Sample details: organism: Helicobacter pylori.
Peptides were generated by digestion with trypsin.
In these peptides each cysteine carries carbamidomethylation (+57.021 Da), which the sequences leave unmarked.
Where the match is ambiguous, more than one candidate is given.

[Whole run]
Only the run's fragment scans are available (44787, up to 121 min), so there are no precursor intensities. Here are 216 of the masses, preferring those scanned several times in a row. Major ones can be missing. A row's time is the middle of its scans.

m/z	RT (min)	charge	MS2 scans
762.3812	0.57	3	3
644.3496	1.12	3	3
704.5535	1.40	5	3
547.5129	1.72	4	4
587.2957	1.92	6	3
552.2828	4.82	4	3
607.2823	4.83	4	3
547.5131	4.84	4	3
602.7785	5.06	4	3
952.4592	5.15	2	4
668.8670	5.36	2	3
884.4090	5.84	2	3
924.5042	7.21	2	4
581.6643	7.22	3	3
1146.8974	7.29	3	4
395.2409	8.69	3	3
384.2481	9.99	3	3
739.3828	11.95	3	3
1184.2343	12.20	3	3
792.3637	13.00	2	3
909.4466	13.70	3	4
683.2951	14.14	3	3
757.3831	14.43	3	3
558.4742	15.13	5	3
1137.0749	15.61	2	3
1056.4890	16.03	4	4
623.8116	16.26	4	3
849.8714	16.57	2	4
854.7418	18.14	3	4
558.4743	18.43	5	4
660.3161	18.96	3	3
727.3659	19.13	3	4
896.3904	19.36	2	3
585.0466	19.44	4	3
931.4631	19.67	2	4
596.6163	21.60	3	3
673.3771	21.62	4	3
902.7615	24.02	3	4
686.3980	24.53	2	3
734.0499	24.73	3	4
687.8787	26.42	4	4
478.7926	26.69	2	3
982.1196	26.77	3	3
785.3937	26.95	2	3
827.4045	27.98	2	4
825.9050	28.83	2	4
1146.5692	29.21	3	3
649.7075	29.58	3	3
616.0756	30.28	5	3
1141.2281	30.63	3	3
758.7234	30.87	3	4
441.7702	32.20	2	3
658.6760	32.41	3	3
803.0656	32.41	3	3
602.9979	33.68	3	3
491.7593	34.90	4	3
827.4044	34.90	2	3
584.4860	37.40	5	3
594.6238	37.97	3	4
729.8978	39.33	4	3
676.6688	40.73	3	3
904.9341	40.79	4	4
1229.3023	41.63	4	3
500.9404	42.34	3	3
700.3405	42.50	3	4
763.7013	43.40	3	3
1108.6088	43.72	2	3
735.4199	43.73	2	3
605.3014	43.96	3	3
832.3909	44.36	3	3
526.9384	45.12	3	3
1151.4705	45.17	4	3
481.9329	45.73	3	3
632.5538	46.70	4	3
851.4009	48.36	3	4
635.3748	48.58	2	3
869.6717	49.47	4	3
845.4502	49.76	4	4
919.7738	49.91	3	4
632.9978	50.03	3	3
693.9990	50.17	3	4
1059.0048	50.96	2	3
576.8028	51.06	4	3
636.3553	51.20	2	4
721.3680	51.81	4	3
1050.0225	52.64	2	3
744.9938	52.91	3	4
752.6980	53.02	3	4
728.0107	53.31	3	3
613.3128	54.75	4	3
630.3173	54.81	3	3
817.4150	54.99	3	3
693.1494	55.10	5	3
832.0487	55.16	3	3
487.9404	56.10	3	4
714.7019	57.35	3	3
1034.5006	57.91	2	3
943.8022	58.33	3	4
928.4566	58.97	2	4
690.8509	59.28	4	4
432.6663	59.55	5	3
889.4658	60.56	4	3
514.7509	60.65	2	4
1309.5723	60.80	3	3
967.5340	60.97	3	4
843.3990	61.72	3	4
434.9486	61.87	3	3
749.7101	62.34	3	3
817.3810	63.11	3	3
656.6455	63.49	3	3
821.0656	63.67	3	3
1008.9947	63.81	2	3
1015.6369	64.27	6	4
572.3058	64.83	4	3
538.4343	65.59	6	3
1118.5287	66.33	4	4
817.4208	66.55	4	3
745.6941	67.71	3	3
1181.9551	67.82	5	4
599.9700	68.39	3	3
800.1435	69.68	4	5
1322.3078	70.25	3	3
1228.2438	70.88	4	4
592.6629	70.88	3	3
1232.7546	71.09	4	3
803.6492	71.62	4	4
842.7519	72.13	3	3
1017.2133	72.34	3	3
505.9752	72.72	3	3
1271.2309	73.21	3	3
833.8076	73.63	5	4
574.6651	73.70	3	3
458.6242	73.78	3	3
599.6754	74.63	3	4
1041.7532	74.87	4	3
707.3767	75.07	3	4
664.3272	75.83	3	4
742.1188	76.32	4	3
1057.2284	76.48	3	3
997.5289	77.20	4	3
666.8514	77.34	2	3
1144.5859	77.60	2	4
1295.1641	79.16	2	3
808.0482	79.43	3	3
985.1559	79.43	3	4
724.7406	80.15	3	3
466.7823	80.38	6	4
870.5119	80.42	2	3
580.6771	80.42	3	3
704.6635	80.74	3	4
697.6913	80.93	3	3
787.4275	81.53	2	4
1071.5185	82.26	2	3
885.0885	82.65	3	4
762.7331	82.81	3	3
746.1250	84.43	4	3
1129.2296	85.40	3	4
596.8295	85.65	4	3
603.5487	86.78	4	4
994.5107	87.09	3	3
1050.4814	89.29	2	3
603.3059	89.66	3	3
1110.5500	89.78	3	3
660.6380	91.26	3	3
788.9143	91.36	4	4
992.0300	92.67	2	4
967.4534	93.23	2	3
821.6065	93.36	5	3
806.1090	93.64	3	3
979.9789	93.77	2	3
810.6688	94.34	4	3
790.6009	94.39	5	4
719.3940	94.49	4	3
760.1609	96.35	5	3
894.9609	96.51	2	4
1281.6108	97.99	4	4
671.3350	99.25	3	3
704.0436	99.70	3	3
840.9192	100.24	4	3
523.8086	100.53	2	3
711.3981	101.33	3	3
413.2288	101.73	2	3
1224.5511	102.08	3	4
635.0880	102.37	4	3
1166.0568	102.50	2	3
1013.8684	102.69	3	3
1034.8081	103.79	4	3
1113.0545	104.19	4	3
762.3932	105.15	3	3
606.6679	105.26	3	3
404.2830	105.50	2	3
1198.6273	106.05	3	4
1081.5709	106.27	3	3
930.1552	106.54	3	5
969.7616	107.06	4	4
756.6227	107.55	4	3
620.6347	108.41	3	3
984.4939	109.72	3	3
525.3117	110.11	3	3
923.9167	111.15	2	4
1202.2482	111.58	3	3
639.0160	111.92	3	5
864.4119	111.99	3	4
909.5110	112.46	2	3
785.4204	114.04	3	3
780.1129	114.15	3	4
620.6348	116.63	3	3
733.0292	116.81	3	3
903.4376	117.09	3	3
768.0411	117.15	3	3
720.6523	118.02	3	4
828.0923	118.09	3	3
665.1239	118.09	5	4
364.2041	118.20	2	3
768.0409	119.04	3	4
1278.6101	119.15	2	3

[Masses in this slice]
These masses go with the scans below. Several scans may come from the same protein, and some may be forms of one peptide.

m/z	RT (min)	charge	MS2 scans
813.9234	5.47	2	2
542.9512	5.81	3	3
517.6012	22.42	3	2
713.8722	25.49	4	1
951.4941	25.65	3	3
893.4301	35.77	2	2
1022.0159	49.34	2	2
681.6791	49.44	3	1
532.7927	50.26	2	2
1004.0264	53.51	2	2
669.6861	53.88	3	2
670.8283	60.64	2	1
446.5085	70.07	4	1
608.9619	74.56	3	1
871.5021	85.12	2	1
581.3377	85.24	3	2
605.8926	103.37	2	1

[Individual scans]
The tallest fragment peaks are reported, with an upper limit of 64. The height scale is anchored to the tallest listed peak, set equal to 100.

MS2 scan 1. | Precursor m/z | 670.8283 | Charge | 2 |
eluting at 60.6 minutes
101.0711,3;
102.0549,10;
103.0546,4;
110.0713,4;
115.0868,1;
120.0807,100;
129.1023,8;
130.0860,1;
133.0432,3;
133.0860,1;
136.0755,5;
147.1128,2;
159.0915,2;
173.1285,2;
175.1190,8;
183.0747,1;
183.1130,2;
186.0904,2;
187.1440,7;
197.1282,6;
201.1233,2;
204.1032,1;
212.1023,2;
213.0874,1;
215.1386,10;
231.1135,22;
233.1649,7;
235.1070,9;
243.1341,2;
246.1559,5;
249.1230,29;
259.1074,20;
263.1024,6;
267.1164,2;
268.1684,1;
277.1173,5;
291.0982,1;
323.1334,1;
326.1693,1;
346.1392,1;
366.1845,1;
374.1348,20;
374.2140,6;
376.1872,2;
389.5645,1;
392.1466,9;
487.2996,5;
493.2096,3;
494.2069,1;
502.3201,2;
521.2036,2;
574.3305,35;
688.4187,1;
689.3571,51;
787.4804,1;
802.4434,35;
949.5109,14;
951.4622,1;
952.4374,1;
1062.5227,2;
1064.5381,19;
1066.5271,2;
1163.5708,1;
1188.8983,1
Explained peaks: 120.08 -> immonium F, 689.36 -> y6+, 574.33 -> y5+, 802.44 -> y7+, 249.12 -> a2+, 259.11 -> b2-H2O+, 374.13 -> b3-H2O+, 1064.54 -> y9+, 949.51 -> y8+, 102.05 -> a1+, 392.15 -> b3+, 235.11 -> internal FD-CO, 175.12 -> y1+, 374.21 -> y3+, 263.10 -> internal FD, 246.16 -> y2+, 277.12 -> b2+, 487.30 -> y4+, 101.07 -> immonium Q, 201.12 -> internal SL, 521.20 -> b4-H2O+, 173.13 -> internal SL-CO, 183.11 -> internal SL-H2O, 376.19 -> internal DFL
Candidates, best first:
  EFDFLDSLQAR	99%

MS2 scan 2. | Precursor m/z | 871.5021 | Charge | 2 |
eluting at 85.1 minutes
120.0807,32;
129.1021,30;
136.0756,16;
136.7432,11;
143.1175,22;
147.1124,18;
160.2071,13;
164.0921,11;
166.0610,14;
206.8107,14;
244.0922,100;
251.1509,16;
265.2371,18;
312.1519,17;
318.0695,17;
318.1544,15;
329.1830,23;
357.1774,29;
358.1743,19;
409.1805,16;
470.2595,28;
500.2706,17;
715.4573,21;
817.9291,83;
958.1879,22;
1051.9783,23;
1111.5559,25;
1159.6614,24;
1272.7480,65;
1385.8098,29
Explained peaks: 244.09 -> b3+, 1272.75 -> y11+, 129.10 -> y1-H2O+, 357.18 -> b4+, 1385.81 -> y12+, 470.26 -> b5+, 1159.66 -> y10+, 329.18 -> a4+, 147.11 -> y1+
Candidates, best first:
  N[Deamidated]GALLLEEEAILSLKK	85%

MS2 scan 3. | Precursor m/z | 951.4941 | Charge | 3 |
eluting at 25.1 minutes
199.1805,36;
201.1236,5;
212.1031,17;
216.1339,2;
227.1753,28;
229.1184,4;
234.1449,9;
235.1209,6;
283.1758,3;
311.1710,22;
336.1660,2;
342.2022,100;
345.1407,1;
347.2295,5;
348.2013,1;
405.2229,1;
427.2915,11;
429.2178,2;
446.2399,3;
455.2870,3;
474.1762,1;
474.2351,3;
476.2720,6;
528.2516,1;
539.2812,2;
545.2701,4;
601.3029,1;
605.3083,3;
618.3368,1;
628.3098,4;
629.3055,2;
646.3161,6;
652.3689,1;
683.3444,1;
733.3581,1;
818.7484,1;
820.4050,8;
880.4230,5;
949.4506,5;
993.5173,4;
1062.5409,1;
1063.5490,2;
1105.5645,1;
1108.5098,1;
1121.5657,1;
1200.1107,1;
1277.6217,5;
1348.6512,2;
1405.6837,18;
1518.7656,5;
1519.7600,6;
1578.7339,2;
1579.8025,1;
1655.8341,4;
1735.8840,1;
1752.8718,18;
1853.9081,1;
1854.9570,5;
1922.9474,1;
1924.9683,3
Explained peaks: 342.20 -> b3+, 199.18 -> a2+, 227.18 -> b2+, 311.17 -> internal PNV, 1752.87 -> y16+, 1405.68 -> y13+, 212.10 -> internal PN, 427.29 -> a4+, 234.14 -> y2+, 820.41 -> y7+, 476.27 -> y4+, 646.32 -> internal PNVYAT, 1519.76 -> y14+ M+1, 235.12 -> internal PH, 347.23 -> y3+, 949.45 -> y8+, 201.12 -> internal IS, 1518.77 -> y14+, 1277.62 -> y11+, 545.27 -> internal PNVYA, 229.12 -> internal LD, 1655.83 -> y15+, 455.29 -> b4+, 605.31 -> y5+, 474.24 -> internal PNVY, 1924.97 -> y18+, 1348.65 -> y12+, 216.13 -> y2-H2O+, 336.17 -> internal TPH, 345.14 -> internal ESQ, 1853.91 -> y17+, 1062.54 -> y9+, 474.18 -> internal ESQE, 405.22 -> internal PHIG, 348.20 -> internal PHI
Candidates, best first:
  LLDLPNVYATPHIGANTLESQEEISK	99%

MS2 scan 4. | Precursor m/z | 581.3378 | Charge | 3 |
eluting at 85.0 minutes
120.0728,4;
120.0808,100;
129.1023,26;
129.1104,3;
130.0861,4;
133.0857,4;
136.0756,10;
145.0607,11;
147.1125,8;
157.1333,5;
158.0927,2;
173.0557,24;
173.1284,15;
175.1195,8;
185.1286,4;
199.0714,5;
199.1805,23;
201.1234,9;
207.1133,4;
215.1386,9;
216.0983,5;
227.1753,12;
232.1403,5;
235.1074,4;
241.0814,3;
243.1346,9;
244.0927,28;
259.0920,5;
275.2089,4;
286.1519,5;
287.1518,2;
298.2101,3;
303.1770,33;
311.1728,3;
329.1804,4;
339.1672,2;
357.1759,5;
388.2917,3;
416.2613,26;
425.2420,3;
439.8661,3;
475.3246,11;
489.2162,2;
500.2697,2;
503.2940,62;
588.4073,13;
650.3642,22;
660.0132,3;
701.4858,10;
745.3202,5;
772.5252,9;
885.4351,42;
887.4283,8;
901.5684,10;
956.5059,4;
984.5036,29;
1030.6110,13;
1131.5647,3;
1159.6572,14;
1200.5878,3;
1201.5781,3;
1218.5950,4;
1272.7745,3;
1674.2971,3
Same neutral mass as scan 2, at another charge and at about the same time. Shared peaks include that scan's b3+, b4+, y1+ and y10+.
Explained peaks: 244.09 -> b3+, 129.10 -> y1-H2O+, 173.06 -> b2+, 1159.66 -> y10+, 588.41 -> y5+, 1030.61 -> y9+, 475.32 -> y4+, 145.06 -> a2+, 701.49 -> y6+, 901.57 -> y8+, 772.53 -> y7+, 147.11 -> y1+, 216.10 -> a3+, 357.18 -> b4+, 329.18 -> a4+, 130.09 -> y1-NH3+, 275.21 -> y2+, 388.29 -> y3+, 298.21 -> internal ALL, 339.17 -> b4-H2O+
Candidates, best first:
  N[Deamidated]GALLLEEEAILSLKK	98%

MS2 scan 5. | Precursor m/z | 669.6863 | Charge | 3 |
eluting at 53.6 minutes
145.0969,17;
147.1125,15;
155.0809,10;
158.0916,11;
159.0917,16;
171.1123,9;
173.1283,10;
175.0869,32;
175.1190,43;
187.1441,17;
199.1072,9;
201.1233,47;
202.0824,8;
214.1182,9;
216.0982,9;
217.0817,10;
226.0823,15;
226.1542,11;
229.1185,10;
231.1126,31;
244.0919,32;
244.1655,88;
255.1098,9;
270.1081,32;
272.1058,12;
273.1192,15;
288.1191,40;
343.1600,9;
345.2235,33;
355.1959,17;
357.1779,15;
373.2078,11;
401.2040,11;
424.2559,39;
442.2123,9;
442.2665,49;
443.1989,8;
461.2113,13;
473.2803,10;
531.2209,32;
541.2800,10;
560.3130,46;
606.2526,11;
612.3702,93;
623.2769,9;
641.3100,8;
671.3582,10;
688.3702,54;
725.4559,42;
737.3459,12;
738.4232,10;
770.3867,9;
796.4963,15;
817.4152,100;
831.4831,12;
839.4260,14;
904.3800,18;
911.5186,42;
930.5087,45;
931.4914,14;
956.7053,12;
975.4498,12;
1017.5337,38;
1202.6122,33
Explained peaks: 612.37 -> y6+, 244.17 -> y2+, 442.27 -> y4+, 725.46 -> y7+, 911.52 -> y9+, 424.26 -> y4-H2O+, 357.18 -> internal LNE, 796.50 -> y8+, 147.11 -> y1+, 931.49 -> y17-NH3++, 461.21 -> b4-NH3+, 737.35 -> b6-NH3+, 226.15 -> y2-H2O+, 623.28 -> b5-H2O+, 343.16 -> internal NEV
Candidates, best first:
  QTFTYLNEVDAIGLPTPK	99%

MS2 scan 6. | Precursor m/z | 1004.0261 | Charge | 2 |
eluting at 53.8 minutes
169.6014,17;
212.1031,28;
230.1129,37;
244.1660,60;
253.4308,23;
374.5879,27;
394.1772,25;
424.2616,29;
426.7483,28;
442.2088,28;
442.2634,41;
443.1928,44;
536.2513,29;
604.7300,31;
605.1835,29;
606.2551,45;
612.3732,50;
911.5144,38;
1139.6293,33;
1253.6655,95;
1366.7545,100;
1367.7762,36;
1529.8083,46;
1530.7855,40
The same neutral mass as scan 5, at another charge and at about the same time. The peaks in common include that scan's y2+, y4+, y6+ and y9+.
Explained peaks: 1366.75 -> y13+, 1253.67 -> y12+, 244.17 -> y2+, 612.37 -> y6+, 1529.81 -> y14+, 442.26 -> y4+, 911.51 -> y9+, 230.11 -> b2+, 1367.78 -> y13+ M+1, 1139.63 -> y11+, 424.26 -> y4-H2O+, 212.10 -> b2-H2O+
Candidates, best first:
  QTFTYLNEVDAIGLPTPK	99%

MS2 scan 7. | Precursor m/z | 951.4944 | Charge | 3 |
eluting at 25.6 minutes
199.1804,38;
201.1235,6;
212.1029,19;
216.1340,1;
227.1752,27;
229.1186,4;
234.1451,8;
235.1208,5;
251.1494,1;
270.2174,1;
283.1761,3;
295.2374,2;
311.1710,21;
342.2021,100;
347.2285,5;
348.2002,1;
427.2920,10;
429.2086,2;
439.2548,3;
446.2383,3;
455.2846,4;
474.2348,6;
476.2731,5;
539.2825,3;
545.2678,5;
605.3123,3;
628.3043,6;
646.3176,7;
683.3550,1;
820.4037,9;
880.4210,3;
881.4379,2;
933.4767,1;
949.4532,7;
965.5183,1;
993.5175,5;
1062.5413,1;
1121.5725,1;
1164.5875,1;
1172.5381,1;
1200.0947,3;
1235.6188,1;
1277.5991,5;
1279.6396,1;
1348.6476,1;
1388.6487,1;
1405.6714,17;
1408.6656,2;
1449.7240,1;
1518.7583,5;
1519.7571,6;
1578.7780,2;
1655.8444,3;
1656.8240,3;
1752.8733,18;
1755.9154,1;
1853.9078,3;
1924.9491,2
The same precursor as scan 3. Recurring here: that scan's y11+, y12+, y13+, y14+, y15+, y16+, y17+ and y18+.
Explained peaks: 342.20 -> b3+, 199.18 -> a2+, 227.18 -> b2+, 311.17 -> internal PNV, 212.10 -> internal PN, 1752.87 -> y16+, 1405.67 -> y13+, 427.29 -> a4+, 820.40 -> y7+, 234.15 -> y2+, 949.45 -> y8+, 646.32 -> internal PNVYAT, 201.12 -> internal IS, 474.23 -> internal PNVY, 1519.76 -> y14+ M+1, 1518.76 -> y14+, 1277.60 -> y11+, 347.23 -> y3+, 476.27 -> y4+, 235.12 -> internal PH, 545.27 -> internal PNVYA, 229.12 -> internal LD, 455.28 -> b4+, 605.31 -> y5+, 1656.82 -> y15+ M+1, 1655.84 -> y15+, 439.25 -> internal LDLP, 1853.91 -> y17+, 1924.95 -> y18+, 1348.65 -> y12+, 1062.54 -> y9+, 1388.65 -> y13-NH3+, 348.20 -> internal PHI, 216.13 -> y2-H2O+, 251.15 -> internal HI
Candidates, best first:
  LLDLPNVYATPHIGANTLESQEEISK	99%

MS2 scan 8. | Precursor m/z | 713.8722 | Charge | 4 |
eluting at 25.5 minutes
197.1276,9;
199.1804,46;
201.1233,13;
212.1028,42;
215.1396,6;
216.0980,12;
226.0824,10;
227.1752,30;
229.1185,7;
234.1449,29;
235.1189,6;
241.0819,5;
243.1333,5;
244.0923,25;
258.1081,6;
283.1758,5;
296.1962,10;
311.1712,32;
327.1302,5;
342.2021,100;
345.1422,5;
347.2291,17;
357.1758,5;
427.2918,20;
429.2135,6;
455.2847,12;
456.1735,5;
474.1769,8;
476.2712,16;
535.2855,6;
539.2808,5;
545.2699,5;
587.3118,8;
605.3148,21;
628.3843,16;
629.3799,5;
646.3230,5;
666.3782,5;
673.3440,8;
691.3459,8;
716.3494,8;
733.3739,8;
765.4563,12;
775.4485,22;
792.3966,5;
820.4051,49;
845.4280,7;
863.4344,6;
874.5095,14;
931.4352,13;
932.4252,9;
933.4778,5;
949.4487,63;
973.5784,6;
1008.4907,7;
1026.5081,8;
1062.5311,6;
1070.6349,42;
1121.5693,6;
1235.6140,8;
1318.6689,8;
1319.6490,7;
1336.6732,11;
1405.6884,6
Same neutral mass as scan 3, at another charge and at about the same time. Recurring here: that scan's y2+, y3+, y4+, y5+, y7+, y8+, y9+ and y13+.
Explained peaks: 342.20 -> b3+, 949.45 -> y8+, 820.41 -> y7+, 199.18 -> a2+, 212.10 -> internal PN, 311.17 -> internal PNV, 227.18 -> b2+, 234.14 -> y2+, 605.31 -> y5+, 427.29 -> a4+, 347.23 -> y3+, 476.27 -> y4+, 201.12 -> internal IS, 931.44 -> y8-H2O+, 216.10 -> internal NT, 455.28 -> b4+, 765.46 -> b7+, 197.13 -> internal TL-H2O, 932.43 -> y8-NH3+, 716.35 -> y6-NH3+, 733.37 -> y6+, 474.18 -> internal ESQE, 229.12 -> internal LD, 215.14 -> internal TL, 1062.53 -> y9+, 1405.69 -> y13+, 235.12 -> internal PH, 258.11 -> internal QE, 327.13 -> internal ESQ-H2O, 243.13 -> internal LE, 545.27 -> internal PNVYA, 345.14 -> internal ESQ, 666.38 -> b6+, 646.32 -> internal PNVYAT
Candidates, best first:
  LLDLPNVYATPHIGANTLESQEEISK	99%

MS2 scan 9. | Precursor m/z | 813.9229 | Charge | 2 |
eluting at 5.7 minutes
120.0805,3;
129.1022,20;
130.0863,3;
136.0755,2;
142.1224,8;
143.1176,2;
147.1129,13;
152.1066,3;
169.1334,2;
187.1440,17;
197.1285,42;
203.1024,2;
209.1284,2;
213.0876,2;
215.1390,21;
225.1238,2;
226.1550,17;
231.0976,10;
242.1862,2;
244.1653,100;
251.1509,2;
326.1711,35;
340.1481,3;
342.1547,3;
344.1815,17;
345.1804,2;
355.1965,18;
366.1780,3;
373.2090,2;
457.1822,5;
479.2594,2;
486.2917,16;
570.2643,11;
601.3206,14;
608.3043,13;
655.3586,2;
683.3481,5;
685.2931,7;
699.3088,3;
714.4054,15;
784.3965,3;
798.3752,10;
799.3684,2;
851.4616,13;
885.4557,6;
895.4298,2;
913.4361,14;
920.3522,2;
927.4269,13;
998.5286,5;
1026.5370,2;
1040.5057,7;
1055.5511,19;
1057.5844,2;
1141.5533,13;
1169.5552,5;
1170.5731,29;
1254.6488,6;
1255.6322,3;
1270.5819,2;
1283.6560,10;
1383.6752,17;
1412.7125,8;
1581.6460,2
Explained peaks: 244.17 -> y2+, 197.13 -> b2-H2O+, 326.17 -> b3-H2O+, 1170.57 -> y10+, 215.14 -> b2+, 129.10 -> y1-H2O+, 1055.55 -> y9+, 355.20 -> y3-H2O+, 226.16 -> y2-H2O+, 344.18 -> b3+, 187.14 -> a2+, 1383.68 -> b12+, 486.29 -> y4+, 714.41 -> y6+, 601.32 -> y5+, 913.44 -> b8+, 147.11 -> y1+, 851.46 -> y7+, 1141.55 -> b10+, 231.10 -> internal TE, 1283.66 -> y11+, 1412.71 -> y12+, 1254.65 -> b11+, 885.46 -> a8+, 998.53 -> y8+, 457.18 -> internal DGFH, 683.35 -> b12-H2O++, 366.18 -> internal HID, 1255.63 -> b11+ M+1, 130.09 -> y1-NH3+, 342.15 -> internal GFH, 120.08 -> immonium F, 213.09 -> internal TE-H2O, 345.18 -> b3+ M+1, 251.15 -> internal HI, 1026.54 -> b9+, 479.26 -> internal HIDI, 203.10 -> internal TE-CO, 895.43 -> b8-H2O+, 373.21 -> y3+
Candidates, best first:
  LTEIDGFHIDIEPK	99%

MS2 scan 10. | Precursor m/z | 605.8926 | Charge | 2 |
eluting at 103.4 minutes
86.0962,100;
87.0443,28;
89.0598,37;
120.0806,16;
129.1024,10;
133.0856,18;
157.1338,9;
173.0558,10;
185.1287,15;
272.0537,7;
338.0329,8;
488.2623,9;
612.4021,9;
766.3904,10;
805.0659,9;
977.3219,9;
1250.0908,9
Explained peaks: 86.10 -> immonium L/I, 185.13 -> b2+, 129.10 -> y1-H2O+, 157.13 -> a2+
Candidates, best first:
  IALILAEILNK	60%

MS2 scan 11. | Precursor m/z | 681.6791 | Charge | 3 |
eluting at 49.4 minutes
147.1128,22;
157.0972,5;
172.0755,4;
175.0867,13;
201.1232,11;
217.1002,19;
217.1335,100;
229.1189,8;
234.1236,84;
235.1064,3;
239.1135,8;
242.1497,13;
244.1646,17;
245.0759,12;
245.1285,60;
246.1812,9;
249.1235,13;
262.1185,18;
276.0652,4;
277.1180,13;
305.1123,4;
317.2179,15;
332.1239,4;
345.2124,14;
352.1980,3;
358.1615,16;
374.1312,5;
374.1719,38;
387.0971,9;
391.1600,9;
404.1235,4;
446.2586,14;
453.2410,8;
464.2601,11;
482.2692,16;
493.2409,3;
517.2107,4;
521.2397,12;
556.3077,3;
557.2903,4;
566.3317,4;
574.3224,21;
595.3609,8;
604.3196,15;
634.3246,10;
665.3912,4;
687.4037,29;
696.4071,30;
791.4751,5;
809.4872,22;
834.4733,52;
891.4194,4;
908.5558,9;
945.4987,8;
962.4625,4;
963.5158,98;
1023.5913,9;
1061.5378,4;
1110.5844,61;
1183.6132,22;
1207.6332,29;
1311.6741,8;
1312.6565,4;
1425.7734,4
Explained peaks: 234.12 -> a2+, 696.41 -> y6+, 1183.61 -> y10+, 809.49 -> y7+, 147.11 -> y1+, 262.12 -> b2+, 244.16 -> y2+, 358.16 -> internal EDI, 482.27 -> y4+, 345.21 -> y3+, 464.26 -> y4-H2O+, 391.16 -> b3+, 1023.59 -> y9+, 908.56 -> y8+, 1311.67 -> y11+, 453.24 -> internal TIHT, 595.36 -> y5+, 374.13 -> b3-NH3+, 791.48 -> y7-H2O+, 404.12 -> internal QCD, 1312.66 -> y11+ M+1, 891.42 -> b15-H2O++, 517.21 -> internal LQCD, 352.20 -> internal TIH
Candidates, best first:
  NFEDILQCDVITIHTPK	99%

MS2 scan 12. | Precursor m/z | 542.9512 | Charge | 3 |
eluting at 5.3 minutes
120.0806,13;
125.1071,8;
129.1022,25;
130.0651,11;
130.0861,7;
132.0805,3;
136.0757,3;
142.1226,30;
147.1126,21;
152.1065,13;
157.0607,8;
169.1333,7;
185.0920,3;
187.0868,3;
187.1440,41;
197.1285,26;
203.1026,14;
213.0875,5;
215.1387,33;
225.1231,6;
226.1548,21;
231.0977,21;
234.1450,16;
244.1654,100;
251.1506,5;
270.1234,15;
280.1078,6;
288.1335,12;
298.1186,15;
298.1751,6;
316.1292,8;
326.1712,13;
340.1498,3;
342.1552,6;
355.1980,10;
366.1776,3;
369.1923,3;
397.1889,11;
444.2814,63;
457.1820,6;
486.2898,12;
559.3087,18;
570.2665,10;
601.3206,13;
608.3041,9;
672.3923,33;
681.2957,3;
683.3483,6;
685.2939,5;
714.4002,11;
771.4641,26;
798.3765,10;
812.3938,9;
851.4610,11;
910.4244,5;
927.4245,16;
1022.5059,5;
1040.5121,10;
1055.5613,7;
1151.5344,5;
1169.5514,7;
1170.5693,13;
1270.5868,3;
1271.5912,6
The same neutral mass as scan 9, in a different charge state and at about the same time. Shared peaks include scan 9's y1+, y2+, y4+, y5+, y6+, y7+, y9+ and y10+.
Explained peaks: 244.17 -> y2+, 187.14 -> a2+, 215.14 -> b2+, 197.13 -> b2-H2O+, 129.10 -> y1-H2O+, 147.11 -> y1+, 226.15 -> y2-H2O+, 326.17 -> b3-H2O+, 120.08 -> immonium F, 1170.57 -> y10+, 601.32 -> y5+, 486.29 -> y4+, 714.40 -> y6+, 851.46 -> y7+, 355.20 -> y3-H2O+, 130.09 -> y1-NH3+, 1055.56 -> y9+, 683.35 -> b12-H2O++, 342.16 -> internal GFH, 457.18 -> internal DGFH, 366.18 -> internal HID
Candidates, best first:
  LTEIDGFHIDIEPK	99%
Apparently also in the isolation window: EWVLDPLSK/2 at m/z 543.80, with 234.15 -> y2+, 316.13 -> b2+, 444.28 -> y4+, 559.31 -> y5+, 672.39 -> y6+, 771.46 -> y7+

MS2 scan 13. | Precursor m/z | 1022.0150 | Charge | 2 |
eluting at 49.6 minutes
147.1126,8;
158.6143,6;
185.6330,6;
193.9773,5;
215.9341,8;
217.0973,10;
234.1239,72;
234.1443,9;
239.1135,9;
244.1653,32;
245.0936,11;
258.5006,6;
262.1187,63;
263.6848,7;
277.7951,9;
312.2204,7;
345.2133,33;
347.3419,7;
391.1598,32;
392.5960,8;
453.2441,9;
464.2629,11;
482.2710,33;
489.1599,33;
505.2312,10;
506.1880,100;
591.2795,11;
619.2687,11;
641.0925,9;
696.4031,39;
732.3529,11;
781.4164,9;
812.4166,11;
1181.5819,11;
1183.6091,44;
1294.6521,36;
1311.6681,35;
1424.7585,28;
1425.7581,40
The same neutral mass as scan 11, in a different charge state and at about the same time. Shared peaks include scan 11's b3+, y1+, y2+, y3+, y4+, y6+, y10+ and y11+.
Explained peaks: 506.19 -> b4+, 234.12 -> a2+, 262.12 -> b2+, 1183.61 -> y10+, 1425.76 -> y12+ M+1, 696.40 -> y6+, 1294.65 -> y11-NH3+, 1311.67 -> y11+, 345.21 -> y3+, 489.16 -> b4-NH3+, 482.27 -> y4+, 244.17 -> y2+, 391.16 -> b3+, 1424.76 -> y12+, 732.35 -> b6+, 464.26 -> y4-H2O+, 619.27 -> b5+, 245.09 -> b2-NH3+, 591.28 -> a5+, 505.23 -> internal FEDI, 239.11 -> internal HT, 453.24 -> internal TIHT, 147.11 -> y1+
Candidates, best first:
  NFEDILQCDVITIHTPK	99%

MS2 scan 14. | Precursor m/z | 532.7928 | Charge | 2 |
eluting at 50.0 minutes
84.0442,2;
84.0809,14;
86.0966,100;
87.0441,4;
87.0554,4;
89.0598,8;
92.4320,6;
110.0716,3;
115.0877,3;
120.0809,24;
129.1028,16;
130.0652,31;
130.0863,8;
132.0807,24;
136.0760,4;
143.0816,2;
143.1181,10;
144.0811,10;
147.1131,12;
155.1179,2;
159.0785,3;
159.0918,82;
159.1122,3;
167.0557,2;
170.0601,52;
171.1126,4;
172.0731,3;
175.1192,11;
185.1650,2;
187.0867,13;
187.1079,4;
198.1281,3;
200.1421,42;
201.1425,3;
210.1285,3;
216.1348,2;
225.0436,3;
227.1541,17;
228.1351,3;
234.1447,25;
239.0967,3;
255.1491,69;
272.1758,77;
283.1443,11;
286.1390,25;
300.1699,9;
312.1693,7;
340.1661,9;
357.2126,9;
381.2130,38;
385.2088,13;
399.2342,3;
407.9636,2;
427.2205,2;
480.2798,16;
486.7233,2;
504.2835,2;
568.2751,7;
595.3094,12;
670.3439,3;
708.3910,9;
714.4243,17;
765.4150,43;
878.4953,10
Explained peaks: 86.10 -> immonium L/I, 159.09 -> immonium W, 272.18 -> a2+, 765.42 -> y7+, 381.21 -> y3+, 286.14 -> internal GID, 234.14 -> y2+, 120.08 -> immonium F, 129.10 -> y1-H2O+, 480.28 -> y4+, 84.08 -> immonium K-NH3, 385.21 -> internal GIDV, 595.31 -> y5+, 147.11 -> y1+, 143.12 -> internal LG-CO, 878.50 -> y8+, 708.39 -> y6+, 300.17 -> b2+, 130.09 -> y1-NH3+, 171.11 -> internal LG, 216.13 -> y2-H2O+
Candidates, best first:
  WLGIDVFSK	99%

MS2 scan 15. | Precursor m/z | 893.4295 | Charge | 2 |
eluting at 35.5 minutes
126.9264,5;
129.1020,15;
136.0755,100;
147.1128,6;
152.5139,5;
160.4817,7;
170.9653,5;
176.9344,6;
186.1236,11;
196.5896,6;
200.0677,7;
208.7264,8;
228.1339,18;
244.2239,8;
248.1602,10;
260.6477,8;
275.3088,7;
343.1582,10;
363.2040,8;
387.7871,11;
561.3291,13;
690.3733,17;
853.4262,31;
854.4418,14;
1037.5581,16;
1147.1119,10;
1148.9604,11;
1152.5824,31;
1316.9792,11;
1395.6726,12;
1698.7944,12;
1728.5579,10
Explained peaks: 136.08 -> immonium Y, 853.43 -> y7+, 1152.58 -> y10+, 228.13 -> b3+, 690.37 -> y6+, 1037.56 -> y9+, 129.10 -> y1-H2O+, 854.44 -> y7+ M+1, 561.33 -> y5+, 1395.67 -> y12+, 248.16 -> y2+, 147.11 -> y1+
Candidates, best first:
  GGLYNEDALYEALETK	99%

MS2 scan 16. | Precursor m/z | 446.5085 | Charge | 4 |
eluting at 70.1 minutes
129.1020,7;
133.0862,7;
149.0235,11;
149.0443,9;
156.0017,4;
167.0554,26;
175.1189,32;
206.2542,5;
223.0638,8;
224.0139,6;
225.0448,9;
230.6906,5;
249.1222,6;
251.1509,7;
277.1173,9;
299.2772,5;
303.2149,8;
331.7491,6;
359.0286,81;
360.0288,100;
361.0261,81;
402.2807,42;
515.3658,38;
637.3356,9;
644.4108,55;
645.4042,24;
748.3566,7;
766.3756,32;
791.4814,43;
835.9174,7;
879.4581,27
Explained peaks: 644.41 -> y5+, 791.48 -> y6+, 402.28 -> y3+, 515.37 -> y4+, 175.12 -> y1+, 879.46 -> b8+, 645.40 -> y5+ M+1, 303.21 -> y2+
Candidates, best first:
  LGTLHLDEIFEIVKR	99%

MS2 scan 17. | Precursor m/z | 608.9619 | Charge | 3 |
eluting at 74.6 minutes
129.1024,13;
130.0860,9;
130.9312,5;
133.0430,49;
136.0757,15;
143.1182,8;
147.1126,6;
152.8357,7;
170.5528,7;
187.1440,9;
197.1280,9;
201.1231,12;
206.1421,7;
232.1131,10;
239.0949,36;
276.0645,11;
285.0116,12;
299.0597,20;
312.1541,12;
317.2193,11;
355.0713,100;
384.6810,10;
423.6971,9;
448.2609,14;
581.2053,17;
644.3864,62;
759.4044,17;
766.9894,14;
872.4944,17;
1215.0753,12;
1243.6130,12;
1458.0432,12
Explained peaks: 644.39 -> y6+, 133.04 -> immonium C(cam), 759.40 -> y7+, 581.21 -> b5+, 872.49 -> y8+, 448.26 -> y4+, 129.10 -> y1-H2O+, 201.12 -> y2-NH3+, 312.15 -> internal DPV, 317.22 -> y3+, 130.09 -> y1-NH3+, 147.11 -> y1+
Candidates, best first:
  TCDFGLCVLDPVMVAK	90%

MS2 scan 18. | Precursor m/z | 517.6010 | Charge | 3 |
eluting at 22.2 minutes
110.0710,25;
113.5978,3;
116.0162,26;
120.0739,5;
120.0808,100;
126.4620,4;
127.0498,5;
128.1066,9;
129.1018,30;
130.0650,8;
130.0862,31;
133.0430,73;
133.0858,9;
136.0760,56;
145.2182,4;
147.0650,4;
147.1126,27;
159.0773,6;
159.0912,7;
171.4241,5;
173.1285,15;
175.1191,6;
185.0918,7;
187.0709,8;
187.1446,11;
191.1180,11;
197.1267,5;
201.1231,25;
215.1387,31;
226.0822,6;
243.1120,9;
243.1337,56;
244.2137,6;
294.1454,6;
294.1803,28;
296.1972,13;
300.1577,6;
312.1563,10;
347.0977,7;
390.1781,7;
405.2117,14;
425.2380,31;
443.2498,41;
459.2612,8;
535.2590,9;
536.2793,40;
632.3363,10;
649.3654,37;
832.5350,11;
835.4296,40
Explained peaks: 120.08 -> immonium F, 133.04 -> immonium C(cam), 243.13 -> b2+, 443.25 -> b4+, 536.28 -> y4+, 835.43 -> y7+, 649.37 -> y5+, 215.14 -> a2+, 425.24 -> b4-H2O+, 130.09 -> y1-NH3+, 129.10 -> y1-H2O+, 294.18 -> y2+, 147.11 -> y1+, 201.12 -> internal LS, 173.13 -> internal LS-CO, 405.21 -> y3-NH3+, 632.34 -> y5-NH3+, 243.11 -> internal NQ, 187.07 -> internal GE, 347.10 -> internal CGE, 390.18 -> internal NQF, 300.16 -> internal GEI, 159.08 -> internal GE-CO
Candidates, best first:
  IELSLCGEINQFK	50%
  IEISLCGEINQFK	50%
I/L variants: identical fragment masses.

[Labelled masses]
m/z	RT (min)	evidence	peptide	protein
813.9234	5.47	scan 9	LTEIDGFHIDIEPK	D-3-phosphoglycerate dehydrogenase (A0AAE7P847)
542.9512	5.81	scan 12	LTEIDGFHIDIEPK	D-3-phosphoglycerate dehydrogenase (A0AAE7P847)
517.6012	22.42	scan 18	IELSLCGEINQFK (I or L uncertain)	D-3-phosphoglycerate dehydrogenase (A0AAE7P847)
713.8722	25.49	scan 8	LLDLPNVYATPHIGANTLESQEEISK	D-3-phosphoglycerate dehydrogenase (A0AAE7P847)
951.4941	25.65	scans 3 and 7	LLDLPNVYATPHIGANTLESQEEISK	D-3-phosphoglycerate dehydrogenase (A0AAE7P847)
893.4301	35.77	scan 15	GGLYNEDALYEALETK	D-3-phosphoglycerate dehydrogenase (A0AAE7P847)
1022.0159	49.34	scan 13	NFEDILQCDVITIHTPK	D-3-phosphoglycerate dehydrogenase (A0AAE7P847)
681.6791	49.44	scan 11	NFEDILQCDVITIHTPK	D-3-phosphoglycerate dehydrogenase (A0AAE7P847)
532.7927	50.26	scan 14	WLGIDVFSK	D-3-phosphoglycerate dehydrogenase (A0AAE7P847)
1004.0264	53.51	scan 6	QTFTYLNEVDAIGLPTPK	mutS2
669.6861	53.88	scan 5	QTFTYLNEVDAIGLPTPK	mutS2
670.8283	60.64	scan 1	EFDFLDSLQAR	mutS2
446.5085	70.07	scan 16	LGTLHLDEIFEIVKR	mutS2
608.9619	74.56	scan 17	TCDFGLCVLDPVMVAK	thiD
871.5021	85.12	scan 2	N[Deamidated]GALLLEEEAILSLKK	thiD
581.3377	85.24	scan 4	N[Deamidated]GALLLEEEAILSLKK	thiD
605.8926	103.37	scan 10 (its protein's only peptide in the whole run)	IALILAEILNK (uncertain)	a variant or close relative of selA, if the peptide is right (rests on one peptide)

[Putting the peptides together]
- Scans 1, 5, 6 and 16: 3 peptides of Endonuclease MutS2 (mutS2, O25338). These scans cover residues 57-74, 89-103 and 273-283 of its 762 residues.
- Scans 2, 4 and 17: 2 peptides of hydroxymethylpyrimidine kinase (thiD, A0AAE7AQW1). These scans cover residues 97-128 of its 269 residues.
- Scans 3, 7, 8, 9, 11, 12, 13, 14, 15 and 18: 6 peptides of D-3-phosphoglycerate dehydrogenase (HG562_05120, A0AAE7P847). These scans cover residues 190-206, 234-249, 253-261, 269-294, 349-361 and 437-450 of its 524 residues.